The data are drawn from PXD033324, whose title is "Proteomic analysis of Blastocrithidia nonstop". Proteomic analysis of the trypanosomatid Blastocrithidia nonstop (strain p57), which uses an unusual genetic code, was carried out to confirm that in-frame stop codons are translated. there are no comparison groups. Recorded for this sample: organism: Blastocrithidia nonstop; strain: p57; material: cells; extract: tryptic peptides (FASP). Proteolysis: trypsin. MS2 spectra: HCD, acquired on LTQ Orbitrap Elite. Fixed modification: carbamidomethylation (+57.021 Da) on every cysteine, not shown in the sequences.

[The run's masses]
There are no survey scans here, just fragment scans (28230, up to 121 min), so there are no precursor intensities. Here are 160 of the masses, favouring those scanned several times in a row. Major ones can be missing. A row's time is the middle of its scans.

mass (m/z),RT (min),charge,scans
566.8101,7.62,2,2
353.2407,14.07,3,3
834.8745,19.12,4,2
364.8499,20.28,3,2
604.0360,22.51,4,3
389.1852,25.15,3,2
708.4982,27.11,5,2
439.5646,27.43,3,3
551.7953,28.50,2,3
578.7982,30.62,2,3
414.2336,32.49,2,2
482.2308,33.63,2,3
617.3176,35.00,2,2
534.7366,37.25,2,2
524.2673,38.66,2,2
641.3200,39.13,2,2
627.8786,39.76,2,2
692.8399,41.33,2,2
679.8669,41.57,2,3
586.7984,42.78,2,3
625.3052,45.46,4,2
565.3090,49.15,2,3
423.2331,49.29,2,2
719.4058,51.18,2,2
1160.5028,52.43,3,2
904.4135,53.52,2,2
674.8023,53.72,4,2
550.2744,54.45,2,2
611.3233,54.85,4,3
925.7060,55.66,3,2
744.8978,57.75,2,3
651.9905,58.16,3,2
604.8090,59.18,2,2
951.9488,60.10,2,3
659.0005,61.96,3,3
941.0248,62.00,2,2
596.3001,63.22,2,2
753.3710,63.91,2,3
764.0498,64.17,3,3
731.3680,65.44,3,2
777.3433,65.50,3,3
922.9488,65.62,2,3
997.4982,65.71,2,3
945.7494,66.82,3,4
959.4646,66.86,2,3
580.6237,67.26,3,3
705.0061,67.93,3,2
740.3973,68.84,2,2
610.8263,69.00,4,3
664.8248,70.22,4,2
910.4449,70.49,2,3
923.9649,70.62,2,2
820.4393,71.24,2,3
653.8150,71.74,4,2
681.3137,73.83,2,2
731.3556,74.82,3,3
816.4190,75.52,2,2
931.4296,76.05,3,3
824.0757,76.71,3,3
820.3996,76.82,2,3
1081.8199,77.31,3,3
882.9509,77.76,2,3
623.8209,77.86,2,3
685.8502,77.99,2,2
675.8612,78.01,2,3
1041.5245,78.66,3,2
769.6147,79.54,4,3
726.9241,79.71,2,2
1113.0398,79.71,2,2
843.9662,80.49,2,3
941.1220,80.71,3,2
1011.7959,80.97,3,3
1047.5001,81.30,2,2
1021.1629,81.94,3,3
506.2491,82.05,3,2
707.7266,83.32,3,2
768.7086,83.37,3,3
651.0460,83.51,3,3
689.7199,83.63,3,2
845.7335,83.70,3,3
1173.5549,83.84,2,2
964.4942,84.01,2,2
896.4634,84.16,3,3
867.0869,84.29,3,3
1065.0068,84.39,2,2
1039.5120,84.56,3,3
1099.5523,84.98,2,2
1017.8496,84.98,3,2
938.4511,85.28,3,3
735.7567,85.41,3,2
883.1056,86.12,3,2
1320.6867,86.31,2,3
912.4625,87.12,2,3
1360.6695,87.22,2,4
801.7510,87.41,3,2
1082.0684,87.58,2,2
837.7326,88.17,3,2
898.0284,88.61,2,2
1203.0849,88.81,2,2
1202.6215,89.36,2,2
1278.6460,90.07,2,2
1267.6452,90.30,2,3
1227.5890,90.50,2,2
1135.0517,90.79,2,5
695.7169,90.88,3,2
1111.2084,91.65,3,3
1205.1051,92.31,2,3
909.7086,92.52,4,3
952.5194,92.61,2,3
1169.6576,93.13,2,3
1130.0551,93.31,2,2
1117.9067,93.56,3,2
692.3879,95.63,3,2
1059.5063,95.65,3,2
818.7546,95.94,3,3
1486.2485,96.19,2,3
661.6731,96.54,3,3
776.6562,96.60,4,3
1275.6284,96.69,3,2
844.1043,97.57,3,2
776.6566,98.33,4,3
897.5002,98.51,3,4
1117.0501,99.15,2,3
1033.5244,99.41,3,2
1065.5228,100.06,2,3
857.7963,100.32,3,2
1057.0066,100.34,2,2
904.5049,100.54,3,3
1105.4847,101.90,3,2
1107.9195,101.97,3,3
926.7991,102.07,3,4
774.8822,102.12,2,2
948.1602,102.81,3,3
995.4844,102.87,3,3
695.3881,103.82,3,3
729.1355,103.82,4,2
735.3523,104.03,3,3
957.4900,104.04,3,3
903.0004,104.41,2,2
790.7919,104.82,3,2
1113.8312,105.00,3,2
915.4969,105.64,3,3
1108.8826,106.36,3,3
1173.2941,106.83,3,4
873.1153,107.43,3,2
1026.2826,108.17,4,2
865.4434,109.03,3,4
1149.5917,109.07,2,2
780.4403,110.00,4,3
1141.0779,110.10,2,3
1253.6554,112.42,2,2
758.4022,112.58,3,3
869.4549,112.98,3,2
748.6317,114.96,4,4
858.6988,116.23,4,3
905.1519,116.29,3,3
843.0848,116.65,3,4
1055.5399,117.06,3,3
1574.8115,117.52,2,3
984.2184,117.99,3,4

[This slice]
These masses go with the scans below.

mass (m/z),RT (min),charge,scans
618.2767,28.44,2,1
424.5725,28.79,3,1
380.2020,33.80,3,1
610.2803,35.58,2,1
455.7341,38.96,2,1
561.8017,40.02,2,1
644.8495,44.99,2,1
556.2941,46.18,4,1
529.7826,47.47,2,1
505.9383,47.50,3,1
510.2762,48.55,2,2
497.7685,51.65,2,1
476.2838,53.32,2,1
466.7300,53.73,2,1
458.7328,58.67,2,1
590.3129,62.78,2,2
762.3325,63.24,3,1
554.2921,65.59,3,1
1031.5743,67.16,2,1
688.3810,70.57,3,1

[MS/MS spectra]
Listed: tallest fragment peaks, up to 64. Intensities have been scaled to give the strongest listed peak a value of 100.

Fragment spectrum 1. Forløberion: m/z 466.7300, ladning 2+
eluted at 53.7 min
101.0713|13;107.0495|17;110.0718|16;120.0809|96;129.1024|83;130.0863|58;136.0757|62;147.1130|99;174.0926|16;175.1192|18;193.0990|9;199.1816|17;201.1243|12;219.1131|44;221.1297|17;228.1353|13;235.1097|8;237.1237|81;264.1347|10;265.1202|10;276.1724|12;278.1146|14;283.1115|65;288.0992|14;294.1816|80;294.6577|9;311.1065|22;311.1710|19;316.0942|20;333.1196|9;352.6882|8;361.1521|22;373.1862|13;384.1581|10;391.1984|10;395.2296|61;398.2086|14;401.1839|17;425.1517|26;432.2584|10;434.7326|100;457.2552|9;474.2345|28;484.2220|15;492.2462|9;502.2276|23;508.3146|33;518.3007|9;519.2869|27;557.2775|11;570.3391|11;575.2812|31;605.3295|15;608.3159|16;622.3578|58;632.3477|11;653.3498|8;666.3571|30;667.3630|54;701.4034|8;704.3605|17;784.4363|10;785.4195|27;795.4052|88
Peak annotations:
* 147.1130 = y1
* 294.1816 = y2
* 395.2296 = y3
* 508.3146 = y4
* 622.3578 = y5
* 785.4195 = y6
* 311.1065 = b2
* 425.1517 = b3
* 129.1024 = y1-H2O
* 130.0863 = y1-NH3
* 276.1724 = y2-H2O
* 605.3295 = y5-NH3
* 361.1521 = b3-CH4SO
* 474.2345 = b4-CH4SO
* 575.2812 = b5-CH4SO
* 283.1115 = a2
* 434.7326 = parent-CH4SO^2
* 391.1984 = internal-YNL
* 492.2462 = internal-YNLT
* 120.0809 = immonium F
* 136.0757 = immonium Y
Candidate sequences:
1. M[+15.9949]YNLTFK - very high

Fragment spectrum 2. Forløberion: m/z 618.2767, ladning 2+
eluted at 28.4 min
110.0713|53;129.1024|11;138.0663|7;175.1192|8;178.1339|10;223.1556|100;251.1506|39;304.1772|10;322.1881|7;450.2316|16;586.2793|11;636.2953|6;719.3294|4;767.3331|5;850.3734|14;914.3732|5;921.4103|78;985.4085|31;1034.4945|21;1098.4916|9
Peak annotations:
* 175.1192 = y1
* 450.2316 = y4
* 636.2953 = y6
* 767.3331 = y7
* 914.3732 = y8
* 985.4085 = y9
* 1098.4916 = y10
* 251.1506 = b2
* 322.1881 = b3
* 850.3734 = y8-CH4SO
* 921.4103 = y9-CH4SO
* 1034.4945 = y10-CH4SO
* 304.1772 = b3-H2O
* 223.1556 = a2
* 586.2793 = parent-CH4SO^2
* 110.0713 = immonium H
Candidate sequences:
1. HIAM[+15.9949]MADSTSR - high
2. HIAMM[+15.9949]ADSTSR - very low
Positional isomers that this scan does not fully resolve.

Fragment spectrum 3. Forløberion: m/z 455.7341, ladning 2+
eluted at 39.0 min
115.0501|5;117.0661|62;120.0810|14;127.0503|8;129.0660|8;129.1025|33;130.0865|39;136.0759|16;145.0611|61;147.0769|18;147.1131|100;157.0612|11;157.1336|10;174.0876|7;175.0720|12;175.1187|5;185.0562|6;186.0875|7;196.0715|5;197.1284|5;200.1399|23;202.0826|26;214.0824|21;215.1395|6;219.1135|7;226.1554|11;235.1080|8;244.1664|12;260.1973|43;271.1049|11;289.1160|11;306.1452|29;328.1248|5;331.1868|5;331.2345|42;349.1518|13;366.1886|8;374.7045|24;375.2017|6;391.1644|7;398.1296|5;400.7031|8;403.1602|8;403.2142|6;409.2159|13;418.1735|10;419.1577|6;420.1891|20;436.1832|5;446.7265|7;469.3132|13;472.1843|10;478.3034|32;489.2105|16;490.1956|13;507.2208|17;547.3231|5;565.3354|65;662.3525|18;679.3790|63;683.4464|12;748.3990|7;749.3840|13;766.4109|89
Peak annotations:
* 147.1131 = y1
* 260.1973 = y2
* 331.2345 = y3
* 478.3034 = y4
* 565.3354 = y5
* 679.3790 = y6
* 766.4109 = y7
* 145.0611 = b2
* 129.1025 = y1-H2O
* 130.0865 = y1-NH3
* 547.3231 = y5-H2O
* 662.3525 = y6-NH3
* 331.1868 = y6-H2O^2
* 748.3990 = y7-H2O
* 749.3840 = y7-NH3
* 374.7045 = y7-H2O^2
* 127.0503 = b2-H2O
* 214.0824 = b3-H2O
* 328.1248 = b4-H2O
* 117.0661 = a2
* 446.7265 = parent-H2O^2
* 147.0769 = internal-SS-CO
* 157.0612 = internal-SS-H2O
* 174.0876 = internal-SN-CO
* 175.0720 = internal-SS
* 202.0826 = internal-SN
* 219.1135 = internal-FA
* 235.1080 = internal-SF
* 271.1049 = internal-SSN-H2O
* 289.1160 = internal-SSN
* 306.1452 = internal-SFA
* 349.1518 = internal-NSF
* 420.1891 = internal-NSFA
* 436.1832 = internal-SNSF
* 120.0810 = immonium F
Candidate sequences:
1. GSSNSFAIK - very high

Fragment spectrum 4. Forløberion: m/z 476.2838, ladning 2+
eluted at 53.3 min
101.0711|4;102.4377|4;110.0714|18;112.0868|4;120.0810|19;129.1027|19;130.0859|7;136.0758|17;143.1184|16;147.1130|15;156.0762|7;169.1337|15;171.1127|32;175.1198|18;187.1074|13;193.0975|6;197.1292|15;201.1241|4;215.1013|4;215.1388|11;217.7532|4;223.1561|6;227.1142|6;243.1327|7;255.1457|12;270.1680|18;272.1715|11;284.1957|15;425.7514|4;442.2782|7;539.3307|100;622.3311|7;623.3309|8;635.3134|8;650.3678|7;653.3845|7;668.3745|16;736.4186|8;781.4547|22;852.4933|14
Peak annotations:
* 175.1198 = y1
* 272.1715 = y2
* 442.2782 = y4
* 539.3307 = y5
* 270.1680 = y5^2
* 668.3745 = y6
* 781.4547 = y7
* 852.4933 = y8
* 171.1127 = b2
* 284.1957 = b3
* 255.1457 = y2-NH3
* 650.3678 = y6-H2O
* 143.1184 = a2
* 215.1388 = internal-LE-CO
* 243.1327 = internal-LE
* 112.0868 = immonium R-NH3
Candidate sequences:
1. VALEPGIPR - very high

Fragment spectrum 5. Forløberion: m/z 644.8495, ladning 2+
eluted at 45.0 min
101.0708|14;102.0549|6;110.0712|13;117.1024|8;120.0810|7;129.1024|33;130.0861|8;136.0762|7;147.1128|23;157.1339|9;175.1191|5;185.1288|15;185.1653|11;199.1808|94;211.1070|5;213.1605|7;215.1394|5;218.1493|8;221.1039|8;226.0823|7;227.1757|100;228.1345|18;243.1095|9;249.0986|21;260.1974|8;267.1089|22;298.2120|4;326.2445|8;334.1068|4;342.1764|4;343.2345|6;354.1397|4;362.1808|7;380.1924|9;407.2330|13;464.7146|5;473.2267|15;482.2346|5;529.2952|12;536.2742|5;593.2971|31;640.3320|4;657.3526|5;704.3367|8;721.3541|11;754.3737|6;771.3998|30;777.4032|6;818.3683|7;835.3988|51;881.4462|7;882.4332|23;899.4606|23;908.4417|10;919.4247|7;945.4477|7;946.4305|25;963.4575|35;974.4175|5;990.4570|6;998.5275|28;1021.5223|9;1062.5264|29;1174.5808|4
Peak annotations:
* 147.1128 = y1
* 260.1974 = y2
* 407.2330 = y3
* 536.2742 = y4
* 593.2971 = y5
* 721.3541 = y6
* 835.3988 = y7
* 963.4575 = y8
* 482.2346 = y8^2
* 1062.5264 = y9
* 227.1757 = b2
* 326.2445 = b3
* 129.1024 = y1-H2O
* 130.0861 = y1-NH3
* 343.2345 = y3-CH4SO
* 529.2952 = y5-CH4SO
* 657.3526 = y6-CH4SO
* 771.3998 = y7-CH4SO
* 818.3683 = y7-NH3
* 899.4606 = y8-CH4SO
* 945.4477 = y8-H2O
* 946.4305 = y8-NH3
* 473.2267 = y8-H2O^2
* 998.5275 = y9-CH4SO
* 199.1808 = a2
* 185.1653 = internal-LV-CO
* 213.1605 = internal-LV
* 228.1345 = internal-VQ
* 243.1095 = internal-QN
* 334.1068 = internal-GEM[+15.9949]
* 342.1764 = internal-VQN
* 101.0708 = immonium Q
* 102.0549 = immonium E
Candidate sequences:
1. LLVQNQGEM[+15.9949]LK - moderate
2. LLVQNQGEM[+15.9949]IK - very low
The I/L forms fit the peaks equally well.

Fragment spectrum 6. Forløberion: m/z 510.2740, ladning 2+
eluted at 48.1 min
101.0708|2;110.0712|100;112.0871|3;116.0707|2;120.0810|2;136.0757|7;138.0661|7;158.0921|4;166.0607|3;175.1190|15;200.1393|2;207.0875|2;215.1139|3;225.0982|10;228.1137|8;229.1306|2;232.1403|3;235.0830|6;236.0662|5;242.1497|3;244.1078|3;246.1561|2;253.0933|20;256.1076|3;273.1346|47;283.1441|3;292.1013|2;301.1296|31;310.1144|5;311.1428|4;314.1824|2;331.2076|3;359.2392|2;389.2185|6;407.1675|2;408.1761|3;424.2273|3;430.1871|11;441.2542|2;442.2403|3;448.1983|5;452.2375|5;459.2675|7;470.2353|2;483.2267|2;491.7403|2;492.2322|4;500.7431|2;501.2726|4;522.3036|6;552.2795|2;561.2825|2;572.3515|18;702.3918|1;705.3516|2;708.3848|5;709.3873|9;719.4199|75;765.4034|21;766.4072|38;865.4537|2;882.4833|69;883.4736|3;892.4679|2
Peak annotations:
* 175.1190 = y1
* 232.1403 = y2
* 331.2076 = y3
* 459.2675 = y4
* 572.3515 = y5
* 719.4199 = y6
* 882.4833 = y7
* 301.1296 = b2
* 448.1983 = b3
* 561.2825 = b4
* 158.0921 = y1-NH3
* 215.1139 = y2-NH3
* 314.1824 = y3-NH3
* 441.2542 = y4-H2O
* 442.2403 = y4-NH3
* 702.3918 = y6-NH3
* 865.4537 = y7-NH3
* 430.1871 = b3-H2O
* 273.1346 = a2
* 501.2726 = parent-H2O^2
* 242.1497 = internal-LQ
* 389.2185 = internal-FLQ
* 552.2795 = internal-YFLQ
* 101.0708 = immonium Q
* 110.0712 = immonium H
* 112.0871 = immonium R-NH3
* 120.0810 = immonium F
* 136.0757 = immonium Y
Candidate sequences:
1. HYFLQVGR - very high

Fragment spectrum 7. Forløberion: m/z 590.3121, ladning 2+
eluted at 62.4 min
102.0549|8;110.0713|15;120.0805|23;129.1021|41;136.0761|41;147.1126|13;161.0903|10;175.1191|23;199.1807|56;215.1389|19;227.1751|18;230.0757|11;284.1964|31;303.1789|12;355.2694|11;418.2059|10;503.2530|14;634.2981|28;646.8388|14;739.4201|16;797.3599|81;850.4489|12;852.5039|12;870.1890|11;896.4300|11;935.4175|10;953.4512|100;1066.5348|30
Peak annotations:
* 175.1191 = y1
* 303.1789 = y3
* 503.2530 = y5
* 634.2981 = y6
* 797.3599 = y7
* 896.4300 = y8
* 953.4512 = y9
* 1066.5348 = y10
* 227.1751 = b2
* 284.1964 = b3
* 199.1807 = a2
* 102.0549 = immonium E
* 136.0761 = immonium Y
Candidate sequences:
1. ILGVYMAEAGR - very high

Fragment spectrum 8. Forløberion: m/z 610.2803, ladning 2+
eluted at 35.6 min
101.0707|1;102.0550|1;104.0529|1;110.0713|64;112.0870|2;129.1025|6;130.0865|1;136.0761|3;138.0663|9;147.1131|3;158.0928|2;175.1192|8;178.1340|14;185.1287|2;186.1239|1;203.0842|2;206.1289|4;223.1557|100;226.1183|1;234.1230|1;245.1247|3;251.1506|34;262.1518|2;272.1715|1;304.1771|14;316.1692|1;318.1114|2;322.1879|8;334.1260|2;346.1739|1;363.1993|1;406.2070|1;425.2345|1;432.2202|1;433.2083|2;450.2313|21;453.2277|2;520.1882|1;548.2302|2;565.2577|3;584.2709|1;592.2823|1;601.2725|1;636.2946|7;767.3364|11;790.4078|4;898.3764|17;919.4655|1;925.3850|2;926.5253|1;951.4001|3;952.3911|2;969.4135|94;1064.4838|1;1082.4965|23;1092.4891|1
Compared with scan 2, the neutral mass is about 15.99 Da lighter. Recurring here: that scan's b2, b3, y1, y4, y6 and y7. Shifted by that mass: scan 2's y8 to 898.3764, y9 to 969.4135, y10 to 1082.4965.
Peak annotations:
* 175.1192 = y1
* 262.1518 = y2
* 363.1993 = y3
* 450.2313 = y4
* 565.2577 = y5
* 636.2946 = y6
* 767.3364 = y7
* 898.3764 = y8
* 969.4135 = y9
* 1082.4965 = y10
* 251.1506 = b2
* 322.1879 = b3
* 453.2277 = b4
* 584.2709 = b5
* 158.0928 = y1-NH3
* 245.1247 = y2-NH3
* 346.1739 = y3-NH3
* 432.2202 = y4-H2O
* 433.2083 = y4-NH3
* 548.2302 = y5-NH3
* 951.4001 = y9-H2O
* 952.3911 = y9-NH3
* 1064.4838 = y10-H2O
* 304.1771 = b3-H2O
* 223.1557 = a2
* 425.2345 = a4
* 601.2725 = parent-H2O^2
* 185.1287 = internal-IA
* 203.0842 = internal-AM
* 316.1692 = internal-IAM
* 318.1114 = internal-MAD
* 334.1260 = internal-AMM
* 104.0529 = immonium M
* 110.0713 = immonium H
* 112.0870 = immonium R-NH3
Candidate sequences:
1. HIAMMADSTSR - very high

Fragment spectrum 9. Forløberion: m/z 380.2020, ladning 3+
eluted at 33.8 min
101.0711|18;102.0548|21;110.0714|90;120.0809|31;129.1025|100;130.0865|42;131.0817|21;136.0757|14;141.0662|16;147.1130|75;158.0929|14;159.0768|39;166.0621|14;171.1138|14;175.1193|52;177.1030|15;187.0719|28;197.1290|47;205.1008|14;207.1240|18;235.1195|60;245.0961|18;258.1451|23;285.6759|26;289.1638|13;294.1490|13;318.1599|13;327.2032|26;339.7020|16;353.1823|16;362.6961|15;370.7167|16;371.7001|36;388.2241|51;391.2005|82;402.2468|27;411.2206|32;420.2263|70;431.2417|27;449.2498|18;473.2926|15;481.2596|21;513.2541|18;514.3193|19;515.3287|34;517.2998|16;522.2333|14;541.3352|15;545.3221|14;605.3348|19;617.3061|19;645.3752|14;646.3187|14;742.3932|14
Peak annotations:
* 147.1130 = y1
* 294.1490 = y2
* 391.2005 = y3
* 605.3348 = y5
* 742.3932 = y6
* 371.7001 = y6^2
* 420.2263 = y7^2
* 513.2541 = y9^2
* 171.1138 = b2
* 318.1599 = b6^2
* 129.1025 = y1-H2O
* 130.0865 = y1-NH3
* 327.2032 = y3-CH4SO
* 541.3352 = y5-CH4SO
* 339.7020 = y6-CH4SO^2
* 362.6961 = y6-H2O^2
* 388.2241 = y7-CH4SO^2
* 411.2206 = y7-H2O^2
* 481.2596 = y9-CH4SO^2
* 617.3061 = b6-H2O
* 449.2498 = internal-PHTI
* 102.0548 = immonium E
* 110.0714 = immonium H
Candidate sequences:
1. IGEPHTIPM[+15.9949]K - very high

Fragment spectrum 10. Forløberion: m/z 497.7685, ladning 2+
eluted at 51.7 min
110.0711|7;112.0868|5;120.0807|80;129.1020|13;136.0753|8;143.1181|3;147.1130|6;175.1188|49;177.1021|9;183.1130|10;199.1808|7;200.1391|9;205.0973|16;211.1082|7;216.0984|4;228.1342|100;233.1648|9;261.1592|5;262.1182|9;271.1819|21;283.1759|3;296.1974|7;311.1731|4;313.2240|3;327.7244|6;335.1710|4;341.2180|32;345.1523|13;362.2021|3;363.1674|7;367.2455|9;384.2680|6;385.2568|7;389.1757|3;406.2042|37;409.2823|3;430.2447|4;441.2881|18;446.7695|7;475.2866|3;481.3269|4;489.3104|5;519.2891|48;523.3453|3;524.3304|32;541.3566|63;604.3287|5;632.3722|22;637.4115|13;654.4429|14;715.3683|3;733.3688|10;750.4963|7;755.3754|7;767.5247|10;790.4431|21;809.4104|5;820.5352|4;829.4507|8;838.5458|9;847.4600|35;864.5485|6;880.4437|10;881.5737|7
Peak annotations:
* 175.1188 = y1
* 406.2042 = y4
* 519.2891 = y5
* 632.3722 = y6
* 790.4431 = y8
* 847.4600 = y9
* 205.0973 = b2
* 262.1182 = b3
* 363.1674 = b4
* 389.1757 = y4-NH3
* 829.4507 = y9-H2O
* 345.1523 = b4-H2O
* 177.1021 = a2
* 335.1710 = a4
* 216.0984 = internal-GGT
* 112.0868 = immonium R-NH3
* 120.0807 = immonium F
Candidate sequences:
1. FGGTILGSSR - very high

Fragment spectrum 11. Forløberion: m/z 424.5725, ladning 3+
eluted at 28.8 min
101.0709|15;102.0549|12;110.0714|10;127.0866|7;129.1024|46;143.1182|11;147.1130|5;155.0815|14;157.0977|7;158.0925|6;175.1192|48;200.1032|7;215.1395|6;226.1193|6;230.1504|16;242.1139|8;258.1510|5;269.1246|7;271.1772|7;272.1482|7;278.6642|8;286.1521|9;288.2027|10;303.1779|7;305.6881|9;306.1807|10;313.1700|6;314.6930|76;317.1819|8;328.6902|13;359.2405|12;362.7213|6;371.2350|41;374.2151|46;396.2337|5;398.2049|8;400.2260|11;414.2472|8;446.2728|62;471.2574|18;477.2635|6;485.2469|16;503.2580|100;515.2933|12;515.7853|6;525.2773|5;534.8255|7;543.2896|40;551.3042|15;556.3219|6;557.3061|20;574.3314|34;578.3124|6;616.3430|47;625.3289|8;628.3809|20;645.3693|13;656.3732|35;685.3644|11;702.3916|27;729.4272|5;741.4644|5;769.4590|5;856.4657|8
Peak annotations:
* 175.1192 = y1
* 303.1779 = y2
* 374.2151 = y3
* 503.2580 = y4
* 616.3430 = y5
* 729.4272 = y6
* 414.2472 = b3
* 543.2896 = b4
* 272.1482 = b4^2
* 656.3732 = b5
* 328.6902 = b5^2
* 769.4590 = b6
* 158.0925 = y1-NH3
* 286.1521 = y2-NH3
* 485.2469 = y4-H2O
* 396.2337 = b3-H2O
* 525.2773 = b4-H2O
* 515.2933 = a4
* 628.3809 = a5
* 741.4644 = a6
* 101.0709 = immonium Q
* 102.0549 = immonium E
Candidate sequences:
1. RKEELLEAQR - very high

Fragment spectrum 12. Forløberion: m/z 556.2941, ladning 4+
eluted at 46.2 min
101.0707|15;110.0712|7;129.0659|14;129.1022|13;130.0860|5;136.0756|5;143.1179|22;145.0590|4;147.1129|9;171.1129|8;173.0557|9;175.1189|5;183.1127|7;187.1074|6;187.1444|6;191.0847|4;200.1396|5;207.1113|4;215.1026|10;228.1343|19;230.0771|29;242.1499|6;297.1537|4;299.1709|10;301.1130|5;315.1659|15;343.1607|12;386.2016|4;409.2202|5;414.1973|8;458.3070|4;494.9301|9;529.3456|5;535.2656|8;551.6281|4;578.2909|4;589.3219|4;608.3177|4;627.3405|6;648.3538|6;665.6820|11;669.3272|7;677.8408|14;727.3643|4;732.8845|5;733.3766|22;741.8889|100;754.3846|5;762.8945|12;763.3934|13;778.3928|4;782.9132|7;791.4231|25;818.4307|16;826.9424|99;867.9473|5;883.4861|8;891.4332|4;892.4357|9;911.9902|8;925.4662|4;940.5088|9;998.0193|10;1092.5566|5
Peak annotations:
* 147.1129 = y1
* 578.2909 = y5
* 1092.5566 = y9
* 741.8889 = y12^2
* 494.9301 = y12^3
* 791.4231 = y13^2
* 826.9424 = y14^2
* 551.6281 = y14^3
* 883.4861 = y15^2
* 589.3219 = y15^3
* 911.9902 = y16^2
* 940.5088 = y17^2
* 627.3405 = y17^3
* 998.0193 = y18^2
* 665.6820 = y18^3
* 129.0659 = b2
* 228.1343 = b3
* 343.1607 = b4
* 129.1022 = y1-H2O
* 130.0860 = y1-NH3
* 733.3766 = y12-NH3^2
* 782.9132 = y13-NH3^2
* 818.4307 = y14-NH3^2
* 101.0707 = a2
* 200.1396 = a3
* 315.1659 = a4
* 143.1179 = internal-AV-CO
* 145.0590 = internal-DG-CO
* 171.1129 = internal-AV
* 173.0557 = internal-DG
* 187.1074 = internal-VD-CO
* 215.1026 = internal-VD
* 230.0771 = internal-DGG
* 242.1499 = internal-GLA
* 299.1709 = internal-GGLA
* 110.0712 = immonium H
* 136.0756 = immonium Y
Candidate sequences:
1. GAVDGGLAVPHRPNRFPGYNK - very high

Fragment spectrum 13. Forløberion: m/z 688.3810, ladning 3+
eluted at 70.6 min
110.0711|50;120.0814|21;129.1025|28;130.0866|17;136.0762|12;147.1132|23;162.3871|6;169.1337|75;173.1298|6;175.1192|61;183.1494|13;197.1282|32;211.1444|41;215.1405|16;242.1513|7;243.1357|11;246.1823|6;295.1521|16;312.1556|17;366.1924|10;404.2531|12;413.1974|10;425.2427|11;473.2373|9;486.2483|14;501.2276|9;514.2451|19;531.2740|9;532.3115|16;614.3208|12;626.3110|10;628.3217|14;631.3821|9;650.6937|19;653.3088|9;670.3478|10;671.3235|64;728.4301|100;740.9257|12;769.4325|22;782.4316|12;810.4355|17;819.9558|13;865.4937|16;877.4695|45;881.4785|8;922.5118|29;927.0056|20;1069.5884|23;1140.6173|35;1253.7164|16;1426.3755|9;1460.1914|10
Peak annotations:
* 147.1132 = y1
* 246.1823 = y2
* 404.2531 = y4
* 532.3115 = y6
* 631.3821 = y7
* 728.4301 = y8
* 865.4937 = y9
* 922.5118 = y10
* 1069.5884 = y11
* 1140.6173 = y12
* 1253.7164 = y13
* 740.9257 = y16^2
* 769.4325 = y17^2
* 819.9558 = y18^2
* 877.4695 = y19^2
* 927.0056 = y20^2
* 650.6937 = y21^3
* 211.1444 = b2
* 425.2427 = b4
* 810.4355 = b9
* 129.1025 = y1-H2O
* 130.0866 = y1-NH3
* 183.1494 = a2
* 169.1337 = internal-PV-CO
* 197.1282 = internal-PV
* 312.1556 = internal-PVN[+0.9840]
* 413.1974 = internal-AFGH
* 110.0711 = immonium H
* 120.0814 = immonium F
Candidate sequences:
1. IPVN[+0.9840]TGGGLLAFGHPVGATGVK - very high

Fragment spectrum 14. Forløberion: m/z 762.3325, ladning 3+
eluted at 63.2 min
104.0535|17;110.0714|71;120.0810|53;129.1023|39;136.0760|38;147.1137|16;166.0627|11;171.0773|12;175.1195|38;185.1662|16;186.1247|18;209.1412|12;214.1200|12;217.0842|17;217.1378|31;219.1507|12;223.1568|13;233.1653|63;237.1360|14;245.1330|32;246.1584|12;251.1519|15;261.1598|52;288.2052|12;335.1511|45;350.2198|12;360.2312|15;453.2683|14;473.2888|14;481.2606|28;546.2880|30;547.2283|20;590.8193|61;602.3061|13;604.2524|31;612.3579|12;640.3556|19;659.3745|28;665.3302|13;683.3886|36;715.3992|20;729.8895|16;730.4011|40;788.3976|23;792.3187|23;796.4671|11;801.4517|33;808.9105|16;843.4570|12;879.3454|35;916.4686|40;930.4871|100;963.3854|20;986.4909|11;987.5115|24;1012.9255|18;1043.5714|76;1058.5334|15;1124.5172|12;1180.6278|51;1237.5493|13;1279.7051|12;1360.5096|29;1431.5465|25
Peak annotations:
* 175.1195 = y1
* 335.1511 = y2
* 547.2283 = y4
* 604.2524 = y5
* 792.3187 = y7
* 879.3454 = y8
* 1360.5096 = y12
* 1431.5465 = y13
* 963.3854 = y17^2
* 360.2312 = b3
* 1124.5172 = b10-H2O
* 219.1507 = a2
* 104.0535 = immonium M
* 110.0714 = immonium H
* 120.0810 = immonium F
* 136.0760 = immonium Y
Candidate sequences:
1. VFLLDEHAGCTYSGMGPDCR - high

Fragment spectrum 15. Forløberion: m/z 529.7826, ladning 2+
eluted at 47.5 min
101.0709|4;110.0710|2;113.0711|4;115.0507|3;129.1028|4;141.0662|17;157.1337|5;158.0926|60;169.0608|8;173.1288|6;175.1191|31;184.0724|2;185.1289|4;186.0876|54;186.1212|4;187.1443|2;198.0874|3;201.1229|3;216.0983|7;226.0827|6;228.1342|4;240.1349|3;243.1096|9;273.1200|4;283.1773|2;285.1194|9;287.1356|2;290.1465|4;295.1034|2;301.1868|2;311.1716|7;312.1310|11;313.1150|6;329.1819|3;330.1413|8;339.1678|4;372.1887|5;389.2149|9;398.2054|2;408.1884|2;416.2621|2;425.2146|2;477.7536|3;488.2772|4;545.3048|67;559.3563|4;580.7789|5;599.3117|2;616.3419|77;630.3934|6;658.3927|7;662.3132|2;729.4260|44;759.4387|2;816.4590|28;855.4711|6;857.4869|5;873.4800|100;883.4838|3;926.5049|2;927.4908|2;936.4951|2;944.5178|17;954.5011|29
Peak annotations:
* 175.1191 = y1
* 290.1465 = y2
* 389.2149 = y3
* 545.3048 = y5
* 616.3419 = y6
* 729.4260 = y7
* 816.4590 = y8
* 873.4800 = y9
* 944.5178 = y10
* 186.0876 = b2
* 243.1096 = b3
* 330.1413 = b4
* 273.1200 = y2-NH3
* 372.1887 = y3-NH3
* 599.3117 = y6-NH3
* 855.4711 = y9-H2O
* 926.5049 = y10-H2O
* 927.4908 = y10-NH3
* 169.0608 = b2-NH3
* 226.0827 = b3-NH3
* 312.1310 = b4-H2O
* 313.1150 = b4-NH3
* 425.2146 = b5-H2O
* 158.0926 = a2
* 157.1337 = internal-LA-CO
* 173.1288 = internal-SL-CO
* 185.1289 = internal-LA
* 198.0874 = internal-AGS-H2O
* 201.1229 = internal-SL
* 216.0983 = internal-AGS
* 228.1342 = internal-AGV
* 329.1819 = internal-AGSL
Candidate sequences:
1. NAGSLAGVVDR - very high

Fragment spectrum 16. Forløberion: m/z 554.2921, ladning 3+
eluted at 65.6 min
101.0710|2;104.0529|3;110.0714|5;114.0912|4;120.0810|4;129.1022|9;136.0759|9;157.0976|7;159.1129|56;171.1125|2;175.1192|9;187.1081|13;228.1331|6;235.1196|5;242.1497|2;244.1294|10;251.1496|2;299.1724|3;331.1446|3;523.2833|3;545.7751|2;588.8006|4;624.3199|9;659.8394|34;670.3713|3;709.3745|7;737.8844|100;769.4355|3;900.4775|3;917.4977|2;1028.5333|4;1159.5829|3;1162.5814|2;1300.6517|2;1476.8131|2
Peak annotations:
* 175.1192 = y1
* 917.4977 = y7
* 523.2833 = y8^2
* 588.8006 = y9^2
* 624.3199 = y10^2
* 659.8394 = y11^2
* 709.3745 = y12^2
* 737.8844 = y13^2
* 187.1081 = b2
* 244.1294 = b3
* 769.4355 = y6-NH3
* 900.4775 = y7-NH3
* 1028.5333 = y8-NH3
* 1300.6517 = y11-H2O
* 159.1129 = a2
* 129.1022 = internal-VG-CO
* 157.0976 = internal-VG
* 171.1125 = internal-VA
* 228.1331 = internal-GVA
* 242.1497 = internal-VAA
* 299.1724 = internal-GVAA
* 331.1446 = internal-AMQ
* 101.0710 = immonium Q
* 104.0529 = immonium M
Candidate sequences:
1. SVGVAAMQMVNEIRR - very high

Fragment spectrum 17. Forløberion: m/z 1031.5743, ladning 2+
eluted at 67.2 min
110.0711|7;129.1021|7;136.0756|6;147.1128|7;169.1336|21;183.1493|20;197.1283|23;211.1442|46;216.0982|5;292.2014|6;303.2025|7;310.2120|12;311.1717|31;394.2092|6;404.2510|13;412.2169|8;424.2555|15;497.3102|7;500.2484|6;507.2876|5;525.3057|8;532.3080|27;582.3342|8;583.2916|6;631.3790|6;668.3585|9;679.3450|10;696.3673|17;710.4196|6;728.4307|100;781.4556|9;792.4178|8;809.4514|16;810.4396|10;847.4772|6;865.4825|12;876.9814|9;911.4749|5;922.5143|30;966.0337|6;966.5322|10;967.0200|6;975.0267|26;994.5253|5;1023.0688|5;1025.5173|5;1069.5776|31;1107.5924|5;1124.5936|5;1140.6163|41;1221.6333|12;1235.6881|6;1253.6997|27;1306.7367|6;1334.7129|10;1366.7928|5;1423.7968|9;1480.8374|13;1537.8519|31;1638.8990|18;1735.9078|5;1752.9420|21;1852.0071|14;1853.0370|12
Relative to scan 13, the neutral mass is about 0.99 Da lighter. The peaks in common include scan 13's y6, y7, y8, y9, y10, y11, y12 and y13. Moved by the same mass, divided by the ion's charge: that scan's b4 to 424.2555, b9 to 809.4514, y19^2 to 876.9814.
Peak annotations:
* 147.1128 = y1
* 303.2025 = y3
* 404.2510 = y4
* 532.3080 = y6
* 631.3790 = y7
* 728.4307 = y8
* 865.4825 = y9
* 922.5143 = y10
* 1069.5776 = y11
* 1140.6163 = y12
* 1253.6997 = y13
* 1366.7928 = y14
* 1423.7968 = y15
* 1480.8374 = y16
* 1537.8519 = y17
* 1638.8990 = y18
* 1752.9420 = y19
* 876.9814 = y19^2
* 1852.0071 = y20
* 975.0267 = y21^2
* 211.1442 = b2
* 310.2120 = b3
* 424.2555 = b4
* 525.3057 = b5
* 696.3673 = b8
* 809.4514 = b9
* 1334.7129 = b14
* 129.1021 = y1-H2O
* 710.4196 = y8-H2O
* 847.4772 = y9-H2O
* 1235.6881 = y13-H2O
* 1735.9078 = y19-NH3
* 966.0337 = y21-H2O^2
* 292.2014 = b3-H2O
* 507.2876 = b5-H2O
* 679.3450 = b8-NH3
* 792.4178 = b9-NH3
* 183.1493 = a2
* 497.3102 = a5
* 781.4556 = a9
* 1023.0688 = parent-NH3^2
* 169.1336 = internal-PV-CO
* 197.1283 = internal-PV
* 216.0982 = internal-NT
* 311.1717 = internal-PVN
* 412.2169 = internal-PVNT
* 110.0711 = immonium H
* 966.5322 = y21-H2O^2+i
Candidate sequences:
1. IPVNTGGGLLAFGHPVGATGVK - very high

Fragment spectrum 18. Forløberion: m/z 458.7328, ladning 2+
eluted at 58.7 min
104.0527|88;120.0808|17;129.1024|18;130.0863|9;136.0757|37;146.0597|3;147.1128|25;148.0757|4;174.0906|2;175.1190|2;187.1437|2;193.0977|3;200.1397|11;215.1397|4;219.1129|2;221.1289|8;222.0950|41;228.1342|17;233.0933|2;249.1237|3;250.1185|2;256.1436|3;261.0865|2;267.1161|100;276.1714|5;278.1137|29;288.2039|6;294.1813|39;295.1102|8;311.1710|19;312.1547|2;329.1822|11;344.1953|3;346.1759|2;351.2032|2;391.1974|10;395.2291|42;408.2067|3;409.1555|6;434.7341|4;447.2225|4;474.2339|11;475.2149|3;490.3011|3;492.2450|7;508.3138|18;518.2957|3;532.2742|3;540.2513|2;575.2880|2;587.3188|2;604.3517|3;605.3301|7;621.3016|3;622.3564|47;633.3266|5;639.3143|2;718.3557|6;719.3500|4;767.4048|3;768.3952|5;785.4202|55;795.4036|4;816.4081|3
Against scan 1, this peptide measures about 15.99 Da lighter. The peaks in common include scan 1's y1, y2, y3, y4, y5 and y6. Moved by the same mass: scan 1's b2 to 295.1102, b3 to 409.1555.
Peak annotations:
* 147.1128 = y1
* 294.1813 = y2
* 395.2291 = y3
* 508.3138 = y4
* 622.3564 = y5
* 785.4202 = y6
* 295.1102 = b2
* 409.1555 = b3
* 129.1024 = y1-H2O
* 130.0863 = y1-NH3
* 276.1714 = y2-H2O
* 490.3011 = y4-H2O
* 604.3517 = y5-H2O
* 605.3301 = y5-NH3
* 767.4048 = y6-H2O
* 768.3952 = y6-NH3
* 267.1161 = a2
* 187.1437 = internal-LT-CO
* 200.1397 = internal-NL-CO
* 215.1397 = internal-LT
* 221.1289 = internal-TF-CO
* 228.1342 = internal-NL
* 249.1237 = internal-TF
* 250.1185 = internal-YN-CO
* 278.1137 = internal-YN
* 311.1710 = internal-NLT-H2O
* 329.1822 = internal-NLT
* 391.1974 = internal-YNL
* 492.2450 = internal-YNLT
* 104.0527 = immonium M
* 120.0808 = immonium F
* 136.0757 = immonium Y
Candidate sequences:
1. MYNLTFK - very high

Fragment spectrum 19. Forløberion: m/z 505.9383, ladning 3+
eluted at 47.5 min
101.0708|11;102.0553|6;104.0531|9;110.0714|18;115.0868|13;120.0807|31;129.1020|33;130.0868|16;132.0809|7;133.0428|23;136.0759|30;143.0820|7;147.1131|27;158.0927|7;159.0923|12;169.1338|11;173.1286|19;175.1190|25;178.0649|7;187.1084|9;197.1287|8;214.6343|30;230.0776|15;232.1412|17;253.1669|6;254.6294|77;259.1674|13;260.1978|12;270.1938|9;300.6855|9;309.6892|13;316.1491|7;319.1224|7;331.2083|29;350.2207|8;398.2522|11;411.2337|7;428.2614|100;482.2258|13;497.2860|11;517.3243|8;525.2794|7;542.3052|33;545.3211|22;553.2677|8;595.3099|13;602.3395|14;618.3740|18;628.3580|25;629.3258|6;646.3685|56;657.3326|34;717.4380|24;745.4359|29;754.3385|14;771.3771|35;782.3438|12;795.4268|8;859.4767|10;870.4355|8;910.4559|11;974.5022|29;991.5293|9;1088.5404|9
Peak annotations:
* 175.1190 = y1
* 232.1412 = y2
* 331.2083 = y3
* 428.2614 = y4
* 214.6343 = y4^2
* 542.3052 = y5
* 657.3326 = y6
* 771.3771 = y7
* 870.4355 = y8
* 270.1938 = b2
* 398.2522 = b3
* 545.3211 = b4
* 646.3685 = b5
* 745.4359 = b6
* 859.4767 = b7
* 974.5022 = b8
* 1088.5404 = b9
* 158.0927 = y1-NH3
* 411.2337 = y4-NH3
* 525.2794 = y5-NH3
* 754.3385 = y7-NH3
* 253.1669 = b2-NH3
* 628.3580 = b5-H2O
* 517.3243 = a4
* 618.3740 = a5
* 717.4380 = a6
* 169.1338 = internal-PV-CO
* 197.1287 = internal-PV
* 230.0776 = internal-ND
* 101.0708 = immonium Q
* 120.0807 = immonium F
Candidate sequences:
1. LRQFTVNDNPVGR - very high

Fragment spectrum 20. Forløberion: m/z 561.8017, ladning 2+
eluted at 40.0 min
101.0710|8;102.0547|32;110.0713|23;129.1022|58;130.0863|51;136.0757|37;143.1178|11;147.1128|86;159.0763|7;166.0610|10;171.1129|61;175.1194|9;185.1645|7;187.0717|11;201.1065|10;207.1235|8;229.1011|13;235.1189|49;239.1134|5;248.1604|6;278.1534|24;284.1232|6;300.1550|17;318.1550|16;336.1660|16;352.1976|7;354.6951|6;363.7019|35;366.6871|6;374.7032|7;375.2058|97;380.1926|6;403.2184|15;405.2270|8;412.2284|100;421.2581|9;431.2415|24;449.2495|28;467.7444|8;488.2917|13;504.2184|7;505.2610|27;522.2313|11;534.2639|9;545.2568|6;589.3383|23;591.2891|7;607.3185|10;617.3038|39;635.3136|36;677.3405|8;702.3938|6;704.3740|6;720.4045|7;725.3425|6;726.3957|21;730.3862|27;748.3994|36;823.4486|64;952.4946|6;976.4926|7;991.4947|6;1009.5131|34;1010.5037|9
Compared with scan 9, the neutral mass is about 16.00 Da lighter. The peaks in common include that scan's b2 and y1. Moved by the same mass, divided by the ion's charge: scan 9's y2 to 278.1534, y3 to 375.2058, y5 to 589.3383, y6 to 726.3957, y6^2 to 363.7019.
Peak annotations:
* 147.1128 = y1
* 278.1534 = y2
* 375.2058 = y3
* 488.2917 = y4
* 589.3383 = y5
* 726.3957 = y6
* 363.7019 = y6^2
* 823.4486 = y7
* 412.2284 = y7^2
* 952.4946 = y8
* 1009.5131 = y9
* 505.2610 = y9^2
* 171.1129 = b2
* 300.1550 = b3
* 534.2639 = b5
* 635.3136 = b6
* 748.3994 = b7
* 374.7032 = b7^2
* 976.4926 = b9
* 129.1022 = y1-H2O
* 130.0863 = y1-NH3
* 354.6951 = y6-H2O^2
* 403.2184 = y7-H2O^2
* 467.7444 = y8-H2O^2
* 991.4947 = y9-H2O
* 617.3038 = b6-H2O
* 730.3862 = b7-H2O
* 143.1178 = a2
* 607.3185 = a6
* 720.4045 = a7
* 159.0763 = internal-GE-CO
* 187.0717 = internal-GE
* 201.1065 = internal-PM-CO
* 207.1235 = internal-PH-CO
* 229.1011 = internal-PM
* 235.1189 = internal-PH
* 239.1134 = internal-HT
* 284.1232 = internal-GEP
* 318.1550 = internal-PHT-H2O
* 336.1660 = internal-PHT
* 352.1976 = internal-HTI
* 449.2495 = internal-PHTI
* 677.3405 = internal-PHTIPM
* 102.0547 = immonium E
* 110.0713 = immonium H
Candidate sequences:
1. IGEPHTIPMK - very high

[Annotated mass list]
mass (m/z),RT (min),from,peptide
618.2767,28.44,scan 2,HIAM[+15.9949]MADSTSR (site uncertain)
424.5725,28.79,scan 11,RKEELLEAQR
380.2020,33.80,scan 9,IGEPHTIPM[+15.9949]K
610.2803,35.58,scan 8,HIAMMADSTSR
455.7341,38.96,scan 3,GSSNSFAIK
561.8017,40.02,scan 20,IGEPHTIPMK
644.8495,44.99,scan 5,LLVQNQGEM[+15.9949]LK (I or L uncertain)
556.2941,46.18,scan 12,GAVDGGLAVPHRPNRFPGYNK
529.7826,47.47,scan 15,NAGSLAGVVDR
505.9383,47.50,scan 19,LRQFTVNDNPVGR
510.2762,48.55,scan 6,HYFLQVGR
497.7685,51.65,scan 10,FGGTILGSSR
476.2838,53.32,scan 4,VALEPGIPR
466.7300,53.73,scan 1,M[+15.9949]YNLTFK
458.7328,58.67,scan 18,MYNLTFK
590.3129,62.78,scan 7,ILGVYMAEAGR
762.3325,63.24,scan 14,VFLLDEHAGCTYSGMGPDCR
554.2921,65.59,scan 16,SVGVAAMQMVNEIRR
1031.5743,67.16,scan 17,IPVNTGGGLLAFGHPVGATGVK
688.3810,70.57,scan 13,IPVN[+0.9840]TGGGLLAFGHPVGATGVK